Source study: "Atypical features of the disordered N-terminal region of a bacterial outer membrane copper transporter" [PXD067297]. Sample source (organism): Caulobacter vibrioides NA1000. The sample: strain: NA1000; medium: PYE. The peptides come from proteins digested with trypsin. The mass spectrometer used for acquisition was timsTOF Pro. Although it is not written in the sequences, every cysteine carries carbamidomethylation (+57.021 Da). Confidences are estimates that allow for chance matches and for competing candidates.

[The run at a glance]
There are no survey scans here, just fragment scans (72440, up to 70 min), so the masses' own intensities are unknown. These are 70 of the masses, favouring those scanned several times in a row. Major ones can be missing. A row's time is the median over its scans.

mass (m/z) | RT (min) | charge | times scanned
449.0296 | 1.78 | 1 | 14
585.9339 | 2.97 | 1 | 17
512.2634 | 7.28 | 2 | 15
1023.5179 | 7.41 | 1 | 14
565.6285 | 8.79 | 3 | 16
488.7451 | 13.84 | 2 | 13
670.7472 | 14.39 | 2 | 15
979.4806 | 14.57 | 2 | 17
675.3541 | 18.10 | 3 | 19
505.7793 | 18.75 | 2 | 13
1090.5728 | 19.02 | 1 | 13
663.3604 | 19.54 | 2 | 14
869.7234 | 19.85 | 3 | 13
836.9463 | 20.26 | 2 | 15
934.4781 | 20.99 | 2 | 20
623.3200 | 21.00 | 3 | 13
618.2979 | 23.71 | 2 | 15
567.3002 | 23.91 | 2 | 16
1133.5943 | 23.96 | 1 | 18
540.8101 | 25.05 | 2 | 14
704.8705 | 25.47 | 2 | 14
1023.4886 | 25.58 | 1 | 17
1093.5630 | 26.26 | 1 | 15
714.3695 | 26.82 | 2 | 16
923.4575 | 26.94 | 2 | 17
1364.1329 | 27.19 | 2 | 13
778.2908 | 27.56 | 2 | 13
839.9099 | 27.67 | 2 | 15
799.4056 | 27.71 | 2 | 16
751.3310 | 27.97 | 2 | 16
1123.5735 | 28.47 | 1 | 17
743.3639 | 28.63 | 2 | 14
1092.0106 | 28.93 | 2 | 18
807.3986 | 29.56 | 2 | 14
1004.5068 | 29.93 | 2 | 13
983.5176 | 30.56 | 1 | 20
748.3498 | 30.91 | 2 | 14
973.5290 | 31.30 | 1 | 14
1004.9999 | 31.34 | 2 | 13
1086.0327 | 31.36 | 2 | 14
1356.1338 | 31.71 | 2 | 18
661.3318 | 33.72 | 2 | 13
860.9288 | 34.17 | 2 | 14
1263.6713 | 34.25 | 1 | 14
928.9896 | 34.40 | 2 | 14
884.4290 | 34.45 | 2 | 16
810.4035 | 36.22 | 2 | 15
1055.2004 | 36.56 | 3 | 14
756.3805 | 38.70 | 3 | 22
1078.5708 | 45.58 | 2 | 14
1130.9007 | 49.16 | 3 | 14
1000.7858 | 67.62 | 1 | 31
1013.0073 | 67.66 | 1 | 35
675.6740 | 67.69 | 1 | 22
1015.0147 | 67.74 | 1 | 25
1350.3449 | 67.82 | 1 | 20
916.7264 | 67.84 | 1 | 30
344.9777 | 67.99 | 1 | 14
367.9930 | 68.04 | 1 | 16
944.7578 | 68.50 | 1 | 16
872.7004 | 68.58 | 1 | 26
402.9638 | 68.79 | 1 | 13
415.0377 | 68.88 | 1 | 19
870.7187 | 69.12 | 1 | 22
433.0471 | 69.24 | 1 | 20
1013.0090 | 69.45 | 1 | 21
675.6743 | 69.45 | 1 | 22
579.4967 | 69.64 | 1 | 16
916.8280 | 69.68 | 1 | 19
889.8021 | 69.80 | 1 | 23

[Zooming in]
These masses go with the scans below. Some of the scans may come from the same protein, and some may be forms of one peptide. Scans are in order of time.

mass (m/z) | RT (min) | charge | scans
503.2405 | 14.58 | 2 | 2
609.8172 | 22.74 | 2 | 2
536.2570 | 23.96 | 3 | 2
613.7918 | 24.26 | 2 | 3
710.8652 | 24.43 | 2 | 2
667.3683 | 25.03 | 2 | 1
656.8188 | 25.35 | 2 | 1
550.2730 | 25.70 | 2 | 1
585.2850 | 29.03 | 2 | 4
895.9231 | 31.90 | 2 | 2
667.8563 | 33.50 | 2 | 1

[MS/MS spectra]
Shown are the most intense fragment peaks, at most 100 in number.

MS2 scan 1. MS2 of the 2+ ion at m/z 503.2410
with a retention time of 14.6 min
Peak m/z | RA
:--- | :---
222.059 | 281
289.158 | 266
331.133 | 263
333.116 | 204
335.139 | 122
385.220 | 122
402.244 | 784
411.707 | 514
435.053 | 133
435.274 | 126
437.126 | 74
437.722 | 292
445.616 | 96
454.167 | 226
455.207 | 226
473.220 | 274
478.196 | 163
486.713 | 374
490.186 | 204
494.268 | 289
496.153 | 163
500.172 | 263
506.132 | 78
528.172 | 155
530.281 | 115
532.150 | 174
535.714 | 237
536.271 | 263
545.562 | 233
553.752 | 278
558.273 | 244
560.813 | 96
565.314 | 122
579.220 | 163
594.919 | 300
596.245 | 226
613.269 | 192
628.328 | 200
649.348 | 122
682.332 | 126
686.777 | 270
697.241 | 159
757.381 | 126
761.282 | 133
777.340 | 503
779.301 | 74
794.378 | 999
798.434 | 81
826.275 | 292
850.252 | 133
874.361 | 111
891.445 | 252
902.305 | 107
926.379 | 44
Leading candidate: NPNDYINR
Reliability: 0.98
From: TonB-dependent receptor (CCNA_03549, A0A0H3CBV8)
Matched peaks: 289.16 [y2]; 385.22 [y3-NH3]; 402.24 [y3]; 565.31 [y4]; 777.34 [y6-NH3]; 794.38 [y6]; 891.45 [y7]

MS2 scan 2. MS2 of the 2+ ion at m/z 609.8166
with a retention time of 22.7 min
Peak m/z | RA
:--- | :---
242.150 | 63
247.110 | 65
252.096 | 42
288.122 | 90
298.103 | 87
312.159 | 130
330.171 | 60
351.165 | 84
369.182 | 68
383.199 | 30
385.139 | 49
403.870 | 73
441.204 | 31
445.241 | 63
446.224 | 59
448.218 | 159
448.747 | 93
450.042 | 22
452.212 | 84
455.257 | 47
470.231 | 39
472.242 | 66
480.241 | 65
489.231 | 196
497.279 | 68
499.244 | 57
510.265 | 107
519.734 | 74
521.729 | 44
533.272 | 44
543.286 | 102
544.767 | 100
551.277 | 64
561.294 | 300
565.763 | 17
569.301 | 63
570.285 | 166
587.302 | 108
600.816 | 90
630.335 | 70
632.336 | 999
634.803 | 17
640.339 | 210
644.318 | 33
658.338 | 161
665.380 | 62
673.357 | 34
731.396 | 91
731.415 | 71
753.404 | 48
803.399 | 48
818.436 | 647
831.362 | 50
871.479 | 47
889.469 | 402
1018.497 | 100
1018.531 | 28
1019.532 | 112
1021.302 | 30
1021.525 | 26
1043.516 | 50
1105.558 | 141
Leading candidate: LSEASVAIGTDR
Reliability: 0.99
From: TonB-dependent receptor (CCNA_03549, A0A0H3CBV8)
Matched peaks: 242.15 [internal-AIG]; 312.16 [b3-H2O]; 330.17 [b3]; 383.20 [b4-H2O]; 445.24 [y9 2+]; 448.22 [y4]; 470.23 [b5-H2O]; 543.29 [y5-H2O]; 544.77 [y11-NH3 2+]; 561.29 [y5]; 569.30 [b6-H2O]; 587.30 [b6]; 600.82 [precursor-H2O 2+]; 632.34 [y6]; 640.34 [b7-H2O]; 658.34 [b7]; 731.40 [y7]; 753.40 [b8-H2O]; 818.44 [y8]; 871.48 [y9-H2O]; 889.47 [y9]; 1018.53 [y10]; 1105.56 [y11]

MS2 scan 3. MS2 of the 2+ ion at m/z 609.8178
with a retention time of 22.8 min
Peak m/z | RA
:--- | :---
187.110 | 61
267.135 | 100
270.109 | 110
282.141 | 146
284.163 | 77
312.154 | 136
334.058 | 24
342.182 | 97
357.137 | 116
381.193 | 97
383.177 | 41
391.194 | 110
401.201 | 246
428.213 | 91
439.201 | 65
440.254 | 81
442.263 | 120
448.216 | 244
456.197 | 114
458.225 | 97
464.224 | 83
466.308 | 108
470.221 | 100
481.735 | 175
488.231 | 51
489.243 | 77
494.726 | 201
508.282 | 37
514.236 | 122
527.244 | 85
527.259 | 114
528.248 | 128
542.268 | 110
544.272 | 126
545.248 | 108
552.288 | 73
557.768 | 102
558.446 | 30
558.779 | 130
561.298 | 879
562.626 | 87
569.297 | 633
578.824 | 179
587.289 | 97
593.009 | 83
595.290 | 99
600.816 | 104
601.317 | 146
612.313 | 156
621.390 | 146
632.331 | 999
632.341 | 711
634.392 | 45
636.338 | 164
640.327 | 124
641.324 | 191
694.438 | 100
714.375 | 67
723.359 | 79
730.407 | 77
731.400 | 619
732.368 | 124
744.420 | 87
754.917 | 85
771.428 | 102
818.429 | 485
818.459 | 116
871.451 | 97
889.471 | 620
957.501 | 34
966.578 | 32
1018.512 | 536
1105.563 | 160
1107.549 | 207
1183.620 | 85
Same precursor as scan 2 and at about the same time. Shared peaks include scan 2's y4, y5, y6, y7, y8, y9, y10 and y11.
Leading candidate: LSEASVAIGTDR
Reliability: 0.99
From: TonB-dependent receptor (CCNA_03549, A0A0H3CBV8)
Matched peaks: 312.15 [b3-H2O]; 391.19 [y3]; 401.20 [b4]; 448.22 [y4]; 470.22 [b5-H2O]; 488.23 [b5]; 544.27 [y5-NH3]; 561.30 [y5]; 569.30 [b6-H2O]; 600.82 [precursor-H2O 2+]; 601.32 [precursor-NH3 2+]; 632.34 [y6]; 640.33 [b7-H2O]; 714.38 [y7-NH3]; 731.40 [y7]; 771.43 [b8]; 818.43 [y8]; 871.45 [y9-H2O]; 889.47 [y9]; 1018.51 [y10]; 1105.56 [y11]

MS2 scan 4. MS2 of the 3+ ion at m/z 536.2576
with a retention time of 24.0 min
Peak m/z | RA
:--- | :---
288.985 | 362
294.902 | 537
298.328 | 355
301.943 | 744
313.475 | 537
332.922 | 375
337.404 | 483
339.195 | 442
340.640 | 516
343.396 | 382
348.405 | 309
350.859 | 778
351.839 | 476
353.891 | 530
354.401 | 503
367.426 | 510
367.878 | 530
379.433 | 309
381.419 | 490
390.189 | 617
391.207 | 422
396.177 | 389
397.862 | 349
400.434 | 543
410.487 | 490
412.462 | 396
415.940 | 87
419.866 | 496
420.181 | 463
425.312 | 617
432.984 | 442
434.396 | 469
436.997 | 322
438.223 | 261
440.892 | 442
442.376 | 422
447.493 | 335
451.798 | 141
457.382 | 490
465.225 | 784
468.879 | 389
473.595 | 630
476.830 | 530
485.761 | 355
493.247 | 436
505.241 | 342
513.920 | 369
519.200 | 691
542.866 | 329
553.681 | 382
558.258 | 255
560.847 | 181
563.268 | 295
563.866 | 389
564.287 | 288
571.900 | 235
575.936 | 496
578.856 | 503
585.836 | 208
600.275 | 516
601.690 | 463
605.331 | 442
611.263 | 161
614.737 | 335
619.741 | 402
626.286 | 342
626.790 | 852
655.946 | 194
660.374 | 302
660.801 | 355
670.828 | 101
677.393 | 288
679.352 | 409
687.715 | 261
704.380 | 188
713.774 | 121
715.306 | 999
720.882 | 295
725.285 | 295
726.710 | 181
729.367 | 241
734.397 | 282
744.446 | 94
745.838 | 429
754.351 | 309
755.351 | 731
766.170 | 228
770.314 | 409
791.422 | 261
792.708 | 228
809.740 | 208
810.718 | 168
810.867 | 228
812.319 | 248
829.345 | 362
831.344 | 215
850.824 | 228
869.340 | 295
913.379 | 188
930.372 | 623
Leading candidate: VGAQHALTNDYFDR
Reliability: 0.90
From: Putative pyruvate, phosphate dikinase regulatory protein (CC_0001, Q9AC59)
Matched peaks: 339.20 [b7 2+]; 420.18 [y3-NH3]; 438.22 [b9-NH3 2+]; 493.25 [b5]; 564.29 [b6]; 600.28 [y4]; 626.29 [y10 2+]; 715.31 [y5]; 745.84 [y13-NH3 2+]; 754.35 [y13 2+]; 812.32 [y6-NH3]; 829.35 [y6]; 913.38 [y7-NH3]

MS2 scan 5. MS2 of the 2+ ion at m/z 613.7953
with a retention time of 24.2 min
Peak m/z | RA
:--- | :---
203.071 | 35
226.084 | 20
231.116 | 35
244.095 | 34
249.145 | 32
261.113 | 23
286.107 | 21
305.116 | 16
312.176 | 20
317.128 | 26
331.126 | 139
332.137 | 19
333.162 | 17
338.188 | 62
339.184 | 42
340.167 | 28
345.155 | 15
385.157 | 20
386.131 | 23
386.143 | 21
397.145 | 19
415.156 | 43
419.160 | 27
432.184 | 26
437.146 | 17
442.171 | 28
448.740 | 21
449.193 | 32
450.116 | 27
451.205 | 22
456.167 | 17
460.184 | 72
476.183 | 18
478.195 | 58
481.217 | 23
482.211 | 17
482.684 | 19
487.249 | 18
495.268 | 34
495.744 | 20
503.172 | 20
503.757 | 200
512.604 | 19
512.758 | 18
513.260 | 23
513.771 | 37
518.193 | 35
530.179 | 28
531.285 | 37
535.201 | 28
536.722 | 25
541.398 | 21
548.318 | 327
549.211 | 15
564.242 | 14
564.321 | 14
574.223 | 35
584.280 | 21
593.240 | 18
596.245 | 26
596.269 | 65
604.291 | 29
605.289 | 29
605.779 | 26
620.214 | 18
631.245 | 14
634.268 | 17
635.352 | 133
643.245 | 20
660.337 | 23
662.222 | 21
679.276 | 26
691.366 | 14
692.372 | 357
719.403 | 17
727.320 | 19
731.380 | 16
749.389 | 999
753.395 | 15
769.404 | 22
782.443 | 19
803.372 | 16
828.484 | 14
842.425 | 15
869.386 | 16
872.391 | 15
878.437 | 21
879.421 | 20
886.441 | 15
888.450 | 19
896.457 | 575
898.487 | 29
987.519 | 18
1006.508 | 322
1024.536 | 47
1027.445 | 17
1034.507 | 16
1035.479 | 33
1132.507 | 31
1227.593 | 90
Leading candidate: SDQFGGSPIYR
Reliability: 0.99
From: TonB-dependent receptor (CCNA_03549, A0A0H3CBV8)
Matched peaks: 244.10 [internal-DQ]; 331.13 [b3]; 338.19 [y2]; 448.74 [y8 2+]; 460.18 [b4-H2O]; 478.20 [b4]; 503.76 [y9-H2O 2+]; 512.76 [y9 2+]; 513.26 [y9 2+ isotope]; 518.19 [b5-NH3]; 531.29 [y4-NH3]; 548.32 [y4]; 574.22 [b6-H2O]; 605.29 [precursor-NH3 2+]; 635.35 [y5]; 679.28 [b7]; 692.37 [y6]; 731.38 [y7-H2O]; 749.39 [y7]; 872.39 [b9-NH3]; 878.44 [y8-H2O]; 879.42 [y8-NH3]; 896.46 [y8]; 1006.51 [y9-H2O]; 1024.54 [y9]

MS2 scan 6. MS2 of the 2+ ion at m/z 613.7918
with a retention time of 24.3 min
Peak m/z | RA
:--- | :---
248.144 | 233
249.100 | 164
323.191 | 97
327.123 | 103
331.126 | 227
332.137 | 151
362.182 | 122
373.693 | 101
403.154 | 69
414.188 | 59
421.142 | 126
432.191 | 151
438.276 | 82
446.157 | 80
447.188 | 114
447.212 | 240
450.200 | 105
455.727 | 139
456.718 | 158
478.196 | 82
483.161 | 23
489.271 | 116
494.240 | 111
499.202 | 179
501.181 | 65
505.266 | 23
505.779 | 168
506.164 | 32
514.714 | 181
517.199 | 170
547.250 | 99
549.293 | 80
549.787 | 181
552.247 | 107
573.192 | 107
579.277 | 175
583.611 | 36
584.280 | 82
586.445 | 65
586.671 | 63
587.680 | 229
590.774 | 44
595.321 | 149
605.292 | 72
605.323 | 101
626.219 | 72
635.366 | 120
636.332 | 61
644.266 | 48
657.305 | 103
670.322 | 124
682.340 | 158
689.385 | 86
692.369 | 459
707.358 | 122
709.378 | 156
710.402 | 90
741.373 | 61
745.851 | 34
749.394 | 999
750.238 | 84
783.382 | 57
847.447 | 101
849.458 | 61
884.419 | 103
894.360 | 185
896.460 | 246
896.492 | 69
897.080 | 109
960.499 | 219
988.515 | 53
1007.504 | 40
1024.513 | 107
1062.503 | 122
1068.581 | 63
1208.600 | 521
The same precursor as scan 5 and at about the same time. Shared peaks include scan 5's b3, b4, y6, y7, y8 and y9.
Leading candidate: SDQFGGSPIYR
Reliability: 0.90
From: TonB-dependent receptor (CCNA_03549, A0A0H3CBV8)
Matched peaks: 331.13 [b3]; 450.20 [a4]; 478.20 [b4]; 517.20 [b5-H2O]; 605.29 [precursor-NH3 2+]; 692.37 [y6]; 749.39 [y7]; 896.46 [y8]; 1007.50 [y9-NH3]; 1024.51 [y9]

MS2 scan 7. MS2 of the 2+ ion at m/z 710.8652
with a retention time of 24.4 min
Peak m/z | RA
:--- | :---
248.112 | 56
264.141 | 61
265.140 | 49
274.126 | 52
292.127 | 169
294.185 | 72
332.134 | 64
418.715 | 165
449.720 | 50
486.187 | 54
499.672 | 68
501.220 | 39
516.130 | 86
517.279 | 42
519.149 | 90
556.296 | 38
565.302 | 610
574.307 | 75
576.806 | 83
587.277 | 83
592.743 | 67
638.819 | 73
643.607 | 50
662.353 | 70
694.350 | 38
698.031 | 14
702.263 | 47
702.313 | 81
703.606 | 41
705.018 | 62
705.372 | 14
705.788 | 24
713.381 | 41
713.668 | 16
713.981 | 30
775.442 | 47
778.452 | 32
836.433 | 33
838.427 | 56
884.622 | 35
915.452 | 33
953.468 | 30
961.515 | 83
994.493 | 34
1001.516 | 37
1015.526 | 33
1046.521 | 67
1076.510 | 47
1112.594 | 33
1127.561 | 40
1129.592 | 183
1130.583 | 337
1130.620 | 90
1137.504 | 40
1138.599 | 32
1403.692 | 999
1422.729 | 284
Leading candidate: QYPAGEIRPDFK
Reliability: 0.99
From: Conserved hypothetical membrane protein (CCNA_03532, A0A0H3CDJ6)
Matched peaks: 292.13 [b2]; 294.19 [y2]; 449.72 [b8-NH3 2+]; 556.30 [y10-H2O 2+]; 565.30 [y10 2+]; 662.35 [y5]; 775.44 [y6]; 915.45 [b8]; 961.52 [y8]; 994.49 [b9-H2O]; 1015.53 [y9-NH3]; 1112.59 [y10-NH3]; 1127.56 [b10]; 1129.59 [y10]

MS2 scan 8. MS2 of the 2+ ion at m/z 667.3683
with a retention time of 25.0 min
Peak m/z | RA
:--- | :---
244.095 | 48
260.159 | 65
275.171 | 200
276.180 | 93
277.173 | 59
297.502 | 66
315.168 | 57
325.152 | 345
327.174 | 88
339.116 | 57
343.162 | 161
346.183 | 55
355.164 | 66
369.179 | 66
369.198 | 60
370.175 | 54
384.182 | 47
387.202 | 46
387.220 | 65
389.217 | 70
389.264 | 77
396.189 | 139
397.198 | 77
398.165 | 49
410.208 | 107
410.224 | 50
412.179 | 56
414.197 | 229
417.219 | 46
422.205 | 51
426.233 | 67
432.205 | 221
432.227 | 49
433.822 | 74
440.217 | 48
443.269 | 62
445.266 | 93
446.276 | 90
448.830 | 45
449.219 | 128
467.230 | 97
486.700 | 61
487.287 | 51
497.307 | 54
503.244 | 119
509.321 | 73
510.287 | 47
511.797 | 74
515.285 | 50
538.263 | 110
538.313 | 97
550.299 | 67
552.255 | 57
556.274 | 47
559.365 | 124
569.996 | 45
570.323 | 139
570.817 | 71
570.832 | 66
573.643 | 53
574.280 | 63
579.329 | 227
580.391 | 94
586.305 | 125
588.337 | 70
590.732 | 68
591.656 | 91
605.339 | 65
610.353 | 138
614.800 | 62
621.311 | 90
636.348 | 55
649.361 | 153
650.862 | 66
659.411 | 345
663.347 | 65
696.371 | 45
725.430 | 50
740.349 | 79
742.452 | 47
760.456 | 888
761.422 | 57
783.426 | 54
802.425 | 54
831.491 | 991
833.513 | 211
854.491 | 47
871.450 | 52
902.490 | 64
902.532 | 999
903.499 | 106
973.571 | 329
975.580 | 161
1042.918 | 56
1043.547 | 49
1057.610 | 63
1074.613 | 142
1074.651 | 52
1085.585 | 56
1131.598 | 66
Leading candidate: ASTTAAATTLGIAGK
Reliability: 0.99
From: TonB-dependent receptor (CCNA_03549, A0A0H3CBV8)
Matched peaks: 275.17 [y3]; 315.17 [internal-TAAA]; 343.16 [b4-H2O]; 387.22 [internal-ATTL]; 414.20 [b5-H2O]; 432.21 [b5]; 487.29 [y11 2+]; 503.24 [b6]; 556.27 [b7-H2O]; 574.28 [b7]; 579.33 [y13-H2O 2+]; 588.34 [y13 2+]; 659.41 [y7]; 742.45 [y8-H2O]; 760.46 [y8]; 831.49 [y9]; 871.45 [b10-H2O]; 902.53 [y10]; 973.57 [y11]; 1074.61 [y12]

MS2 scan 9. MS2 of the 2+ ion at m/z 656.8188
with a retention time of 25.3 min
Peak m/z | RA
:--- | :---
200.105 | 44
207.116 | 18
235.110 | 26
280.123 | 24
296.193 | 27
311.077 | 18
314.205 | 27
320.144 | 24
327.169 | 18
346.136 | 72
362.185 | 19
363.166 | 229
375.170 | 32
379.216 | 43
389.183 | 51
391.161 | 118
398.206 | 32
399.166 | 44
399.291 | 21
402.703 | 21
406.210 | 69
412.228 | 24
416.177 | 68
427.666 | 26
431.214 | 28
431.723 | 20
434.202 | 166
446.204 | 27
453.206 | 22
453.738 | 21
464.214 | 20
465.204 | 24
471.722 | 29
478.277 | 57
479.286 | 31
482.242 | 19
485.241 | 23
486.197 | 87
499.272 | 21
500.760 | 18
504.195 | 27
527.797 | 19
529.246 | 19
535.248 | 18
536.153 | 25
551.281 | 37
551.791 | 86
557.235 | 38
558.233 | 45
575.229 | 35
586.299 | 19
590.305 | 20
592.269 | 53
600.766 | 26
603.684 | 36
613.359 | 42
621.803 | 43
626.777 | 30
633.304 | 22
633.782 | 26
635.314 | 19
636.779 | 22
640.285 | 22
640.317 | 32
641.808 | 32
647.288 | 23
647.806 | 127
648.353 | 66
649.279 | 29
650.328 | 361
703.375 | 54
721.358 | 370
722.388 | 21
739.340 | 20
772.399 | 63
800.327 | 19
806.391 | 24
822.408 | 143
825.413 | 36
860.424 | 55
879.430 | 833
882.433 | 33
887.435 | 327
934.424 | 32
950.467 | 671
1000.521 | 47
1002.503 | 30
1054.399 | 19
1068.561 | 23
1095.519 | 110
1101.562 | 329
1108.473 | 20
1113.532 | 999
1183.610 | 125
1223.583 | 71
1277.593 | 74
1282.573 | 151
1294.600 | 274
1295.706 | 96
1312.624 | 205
Leading candidate: AQYAGTAGDVFGR
Reliability: 0.99
From: TonB-dependent receptor (CCNA_03549, A0A0H3CBV8)
Matched peaks: 200.11 [b2]; 346.14 [b3-NH3]; 362.19 [y3-NH3]; 363.17 [b3]; 402.70 [y8-H2O 2+]; 406.21 [a4]; 431.21 [y9-H2O 2+]; 434.20 [b4]; 478.28 [y4]; 592.27 [b6]; 633.30 [y6-NH3]; 647.81 [precursor-H2O 2+]; 650.33 [y6]; 721.36 [y7]; 822.41 [y8]; 879.43 [y9]; 934.42 [b10]; 950.47 [y10]; 1095.52 [y11-H2O]; 1113.53 [y11]; 1223.58 [y12-H2O]; 1312.62 [precursor]

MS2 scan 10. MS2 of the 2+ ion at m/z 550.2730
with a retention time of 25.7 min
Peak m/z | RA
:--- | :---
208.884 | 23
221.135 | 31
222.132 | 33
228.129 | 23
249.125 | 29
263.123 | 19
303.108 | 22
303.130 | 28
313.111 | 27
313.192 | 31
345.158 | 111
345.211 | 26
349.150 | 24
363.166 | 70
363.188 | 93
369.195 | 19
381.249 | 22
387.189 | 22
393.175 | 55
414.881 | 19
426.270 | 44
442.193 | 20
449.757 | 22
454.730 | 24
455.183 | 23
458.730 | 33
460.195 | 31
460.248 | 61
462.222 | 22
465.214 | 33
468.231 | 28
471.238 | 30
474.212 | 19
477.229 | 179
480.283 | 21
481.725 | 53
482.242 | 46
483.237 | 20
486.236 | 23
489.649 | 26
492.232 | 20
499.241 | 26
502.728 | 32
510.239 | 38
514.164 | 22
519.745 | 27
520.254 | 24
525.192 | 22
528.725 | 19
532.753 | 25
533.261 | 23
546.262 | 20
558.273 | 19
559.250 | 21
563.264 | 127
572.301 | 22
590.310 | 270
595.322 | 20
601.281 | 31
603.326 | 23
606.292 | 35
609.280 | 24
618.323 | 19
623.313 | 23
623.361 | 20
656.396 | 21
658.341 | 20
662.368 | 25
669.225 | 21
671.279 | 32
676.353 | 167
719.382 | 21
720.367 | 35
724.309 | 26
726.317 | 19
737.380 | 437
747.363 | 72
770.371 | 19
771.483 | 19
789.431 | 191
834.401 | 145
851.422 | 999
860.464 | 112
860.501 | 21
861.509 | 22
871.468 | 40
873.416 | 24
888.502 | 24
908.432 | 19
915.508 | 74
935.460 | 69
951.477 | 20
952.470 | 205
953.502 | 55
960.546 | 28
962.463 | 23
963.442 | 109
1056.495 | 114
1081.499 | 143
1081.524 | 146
Leading candidate: FTNFINSEK
Reliability: 0.99
From: TonB-dependent receptor (CCNA_03549, A0A0H3CBV8)
Matched peaks: 249.13 [b2]; 345.16 [b3-H2O]; 363.17 [b3]; 363.19 [y3]; 369.20 [y6 2+]; 468.23 [y8-NH3 2+]; 477.23 [y4]; 482.24 [a4]; 510.24 [b4]; 572.30 [y5-H2O]; 590.31 [y5]; 595.32 [a5]; 606.29 [b5-NH3]; 623.31 [b5]; 737.38 [y6]; 834.40 [y7-NH3]; 851.42 [y7]; 952.47 [y8]

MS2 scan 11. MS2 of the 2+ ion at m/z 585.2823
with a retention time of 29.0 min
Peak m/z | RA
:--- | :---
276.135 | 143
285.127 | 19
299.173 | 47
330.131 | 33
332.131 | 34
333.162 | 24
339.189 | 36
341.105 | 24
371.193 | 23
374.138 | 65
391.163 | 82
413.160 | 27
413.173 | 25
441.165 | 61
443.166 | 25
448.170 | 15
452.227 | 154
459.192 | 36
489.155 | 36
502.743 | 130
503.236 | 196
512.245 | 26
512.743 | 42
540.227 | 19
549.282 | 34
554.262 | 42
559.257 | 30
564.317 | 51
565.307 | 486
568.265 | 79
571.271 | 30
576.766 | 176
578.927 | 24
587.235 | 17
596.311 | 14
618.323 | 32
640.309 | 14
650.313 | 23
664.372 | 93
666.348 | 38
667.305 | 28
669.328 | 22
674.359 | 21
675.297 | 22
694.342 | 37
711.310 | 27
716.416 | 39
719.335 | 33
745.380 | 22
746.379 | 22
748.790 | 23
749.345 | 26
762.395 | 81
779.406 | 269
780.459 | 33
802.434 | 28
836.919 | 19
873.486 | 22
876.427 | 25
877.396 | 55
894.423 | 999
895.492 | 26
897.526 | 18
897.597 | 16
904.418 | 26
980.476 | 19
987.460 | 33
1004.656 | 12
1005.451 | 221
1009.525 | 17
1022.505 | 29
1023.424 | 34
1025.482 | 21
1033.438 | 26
Leading candidate: FQDDVLNYR
Reliability: 0.99
From: TonB-dependent receptor (CCNA_03549, A0A0H3CBV8)
Matched peaks: 276.14 [b2]; 330.13 [internal-DDV]; 374.14 [b3-NH3]; 391.16 [b3]; 452.23 [y3]; 489.16 [b4-NH3]; 502.74 [y8-H2O 2+]; 503.24 [y8-NH3 2+]; 565.31 [y4]; 576.77 [precursor-NH3 2+]; 587.24 [b5-H2O]; 664.37 [y5]; 779.41 [y6]; 876.43 [y7-H2O]; 877.40 [y7-NH3]; 894.42 [y7]; 1005.45 [y8-NH3]; 1022.51 [y8]

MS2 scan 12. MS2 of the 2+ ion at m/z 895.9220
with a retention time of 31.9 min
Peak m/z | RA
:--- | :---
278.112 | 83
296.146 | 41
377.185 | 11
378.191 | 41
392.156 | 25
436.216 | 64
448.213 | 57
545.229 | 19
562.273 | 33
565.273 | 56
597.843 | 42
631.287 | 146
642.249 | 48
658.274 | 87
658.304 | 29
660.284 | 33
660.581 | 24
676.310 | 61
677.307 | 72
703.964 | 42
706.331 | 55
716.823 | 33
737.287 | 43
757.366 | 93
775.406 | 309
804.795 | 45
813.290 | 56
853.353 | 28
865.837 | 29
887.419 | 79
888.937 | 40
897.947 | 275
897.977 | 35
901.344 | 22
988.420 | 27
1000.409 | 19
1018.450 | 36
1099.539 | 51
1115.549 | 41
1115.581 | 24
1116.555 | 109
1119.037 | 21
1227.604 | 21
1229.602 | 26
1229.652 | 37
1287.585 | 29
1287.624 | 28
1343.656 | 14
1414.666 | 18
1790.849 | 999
Leading candidate: YNVAGGNPDGAPLFNER
Reliability: 0.90
From: TonB-dependent receptor (CCNA_03549, A0A0H3CBV8)
Matched peaks: 278.11 [b2]; 377.19 [b3]; 448.21 [b4]; 545.23 [b6-NH3]; 562.27 [b6]; 565.27 [y4]; 658.30 [b7-H2O]; 676.31 [b7]; 757.37 [y15 2+]; 775.41 [y6]; 887.42 [precursor-NH3 2+]; 1115.55 [y10]; 1229.60 [y11]; 1343.66 [y13]; 1414.67 [y14]; 1790.85 [precursor]

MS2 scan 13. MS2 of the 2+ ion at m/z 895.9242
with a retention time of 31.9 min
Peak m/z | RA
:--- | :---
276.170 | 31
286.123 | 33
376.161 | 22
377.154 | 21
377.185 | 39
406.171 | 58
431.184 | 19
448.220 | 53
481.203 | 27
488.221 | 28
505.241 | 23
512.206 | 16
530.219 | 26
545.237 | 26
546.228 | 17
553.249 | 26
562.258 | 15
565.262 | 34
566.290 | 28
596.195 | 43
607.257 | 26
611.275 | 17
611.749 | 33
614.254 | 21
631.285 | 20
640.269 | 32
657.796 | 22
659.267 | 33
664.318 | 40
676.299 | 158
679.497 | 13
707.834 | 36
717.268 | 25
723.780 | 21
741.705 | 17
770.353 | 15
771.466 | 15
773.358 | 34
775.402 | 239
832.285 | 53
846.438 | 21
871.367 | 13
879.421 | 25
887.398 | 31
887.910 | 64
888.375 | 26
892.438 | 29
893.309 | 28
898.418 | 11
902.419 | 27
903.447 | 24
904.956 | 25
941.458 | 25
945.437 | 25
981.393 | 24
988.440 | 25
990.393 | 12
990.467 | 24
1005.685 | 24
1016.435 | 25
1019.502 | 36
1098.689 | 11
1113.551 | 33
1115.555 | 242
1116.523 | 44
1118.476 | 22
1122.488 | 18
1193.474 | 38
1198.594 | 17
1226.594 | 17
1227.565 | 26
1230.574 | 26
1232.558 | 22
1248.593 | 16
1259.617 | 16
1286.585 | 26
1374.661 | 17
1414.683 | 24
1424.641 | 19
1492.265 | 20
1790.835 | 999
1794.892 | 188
The same precursor as scan 12 and at about the same time. The peaks in common include scan 12's b3, b4, b7, y4, y6, y10 and y14.
Leading candidate: YNVAGGNPDGAPLFNER
Reliability: 0.99
From: TonB-dependent receptor (CCNA_03549, A0A0H3CBV8)
Matched peaks: 377.19 [b3]; 431.18 [b4-NH3]; 448.22 [b4]; 488.22 [b5-NH3]; 505.24 [b5]; 545.24 [b6-NH3]; 562.26 [b6]; 565.26 [y4]; 659.27 [b7-NH3]; 676.30 [b7]; 707.83 [y14 2+]; 773.36 [b8]; 775.40 [y6]; 846.44 [y7]; 871.37 [b9-NH3]; 887.40 [precursor-NH3 2+]; 888.38 [b9]; 903.45 [y8]; 988.44 [a11]; 1016.44 [b11]; 1115.56 [y10]; 1226.59 [b13]; 1286.59 [y12]; 1414.68 [y14]; 1790.84 [precursor]

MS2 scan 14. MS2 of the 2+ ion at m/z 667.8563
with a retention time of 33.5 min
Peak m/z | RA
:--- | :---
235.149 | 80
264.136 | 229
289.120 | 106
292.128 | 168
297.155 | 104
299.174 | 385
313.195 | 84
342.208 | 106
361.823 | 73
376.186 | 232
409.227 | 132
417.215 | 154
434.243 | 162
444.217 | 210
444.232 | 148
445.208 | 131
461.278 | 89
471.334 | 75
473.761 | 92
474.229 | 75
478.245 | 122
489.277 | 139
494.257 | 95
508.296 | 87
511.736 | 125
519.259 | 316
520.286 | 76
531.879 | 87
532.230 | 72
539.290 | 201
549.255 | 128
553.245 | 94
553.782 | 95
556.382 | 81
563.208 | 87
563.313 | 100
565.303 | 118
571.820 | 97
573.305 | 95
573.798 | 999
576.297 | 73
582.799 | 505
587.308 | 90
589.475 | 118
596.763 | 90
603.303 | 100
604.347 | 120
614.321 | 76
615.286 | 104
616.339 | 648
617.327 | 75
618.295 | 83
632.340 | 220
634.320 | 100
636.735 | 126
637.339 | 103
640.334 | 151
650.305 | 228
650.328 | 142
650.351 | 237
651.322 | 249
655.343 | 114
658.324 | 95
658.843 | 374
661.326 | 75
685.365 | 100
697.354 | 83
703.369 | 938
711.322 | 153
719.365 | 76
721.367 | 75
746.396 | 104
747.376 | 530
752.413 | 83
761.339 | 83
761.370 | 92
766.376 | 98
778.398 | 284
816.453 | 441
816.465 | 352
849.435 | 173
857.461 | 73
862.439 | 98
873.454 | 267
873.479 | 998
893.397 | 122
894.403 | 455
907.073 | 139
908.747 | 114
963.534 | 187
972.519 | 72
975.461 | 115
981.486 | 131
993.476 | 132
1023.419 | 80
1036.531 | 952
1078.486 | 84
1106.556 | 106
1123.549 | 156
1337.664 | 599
Leading candidate: GIQYGLSGVDGIR
Reliability: 0.99
From: TonB-dependent receptor (CCNA_03549, A0A0H3CBV8)
Matched peaks: 299.17 [b3]; 444.22 [b4-H2O]; 445.21 [b4-NH3]; 519.26 [b5]; 573.80 [y11-H2O 2+]; 582.80 [y11 2+]; 614.32 [b6-H2O]; 616.34 [y6]; 632.34 [b6]; 658.84 [precursor-H2O 2+]; 685.37 [y7-H2O]; 703.37 [y7]; 719.37 [b7]; 816.45 [y8]; 857.46 [b9-H2O]; 873.48 [y9]; 1036.53 [y10]

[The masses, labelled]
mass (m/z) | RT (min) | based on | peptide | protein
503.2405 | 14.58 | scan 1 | NPNDYINR | TonB-dependent receptor (A0A0H3CBV8)
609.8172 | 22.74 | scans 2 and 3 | LSEASVAIGTDR | TonB-dependent receptor (A0A0H3CBV8)
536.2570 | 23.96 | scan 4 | VGAQHALTNDYFDR | CC_0001
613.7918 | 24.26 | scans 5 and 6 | SDQFGGSPIYR | TonB-dependent receptor (A0A0H3CBV8)
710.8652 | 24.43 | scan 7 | QYPAGEIRPDFK | Conserved hypothetical membrane protein (A0A0H3CDJ6)
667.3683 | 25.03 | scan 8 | ASTTAAATTLGIAGK | TonB-dependent receptor (A0A0H3CBV8)
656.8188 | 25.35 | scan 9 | AQYAGTAGDVFGR | TonB-dependent receptor (A0A0H3CBV8)
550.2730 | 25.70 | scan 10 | FTNFINSEK | TonB-dependent receptor (A0A0H3CBV8)
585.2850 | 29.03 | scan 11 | FQDDVLNYR | TonB-dependent receptor (A0A0H3CBV8)
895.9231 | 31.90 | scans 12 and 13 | YNVAGGNPDGAPLFNER | TonB-dependent receptor (A0A0H3CBV8)
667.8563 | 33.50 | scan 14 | GIQYGLSGVDGIR | TonB-dependent receptor (A0A0H3CBV8)

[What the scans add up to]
- Scans 1, 2, 3, 5, 6, 8, 9, 10, 11, 12, 13 and 14: 9 peptides of TonB-dependent receptor (CCNA_03549, A0A0H3CBV8). These scans cover residues 54-65, 135-145, 274-286, 399-411, 445-461, 510-517, 665-688 and 723-731 of its 800 residues.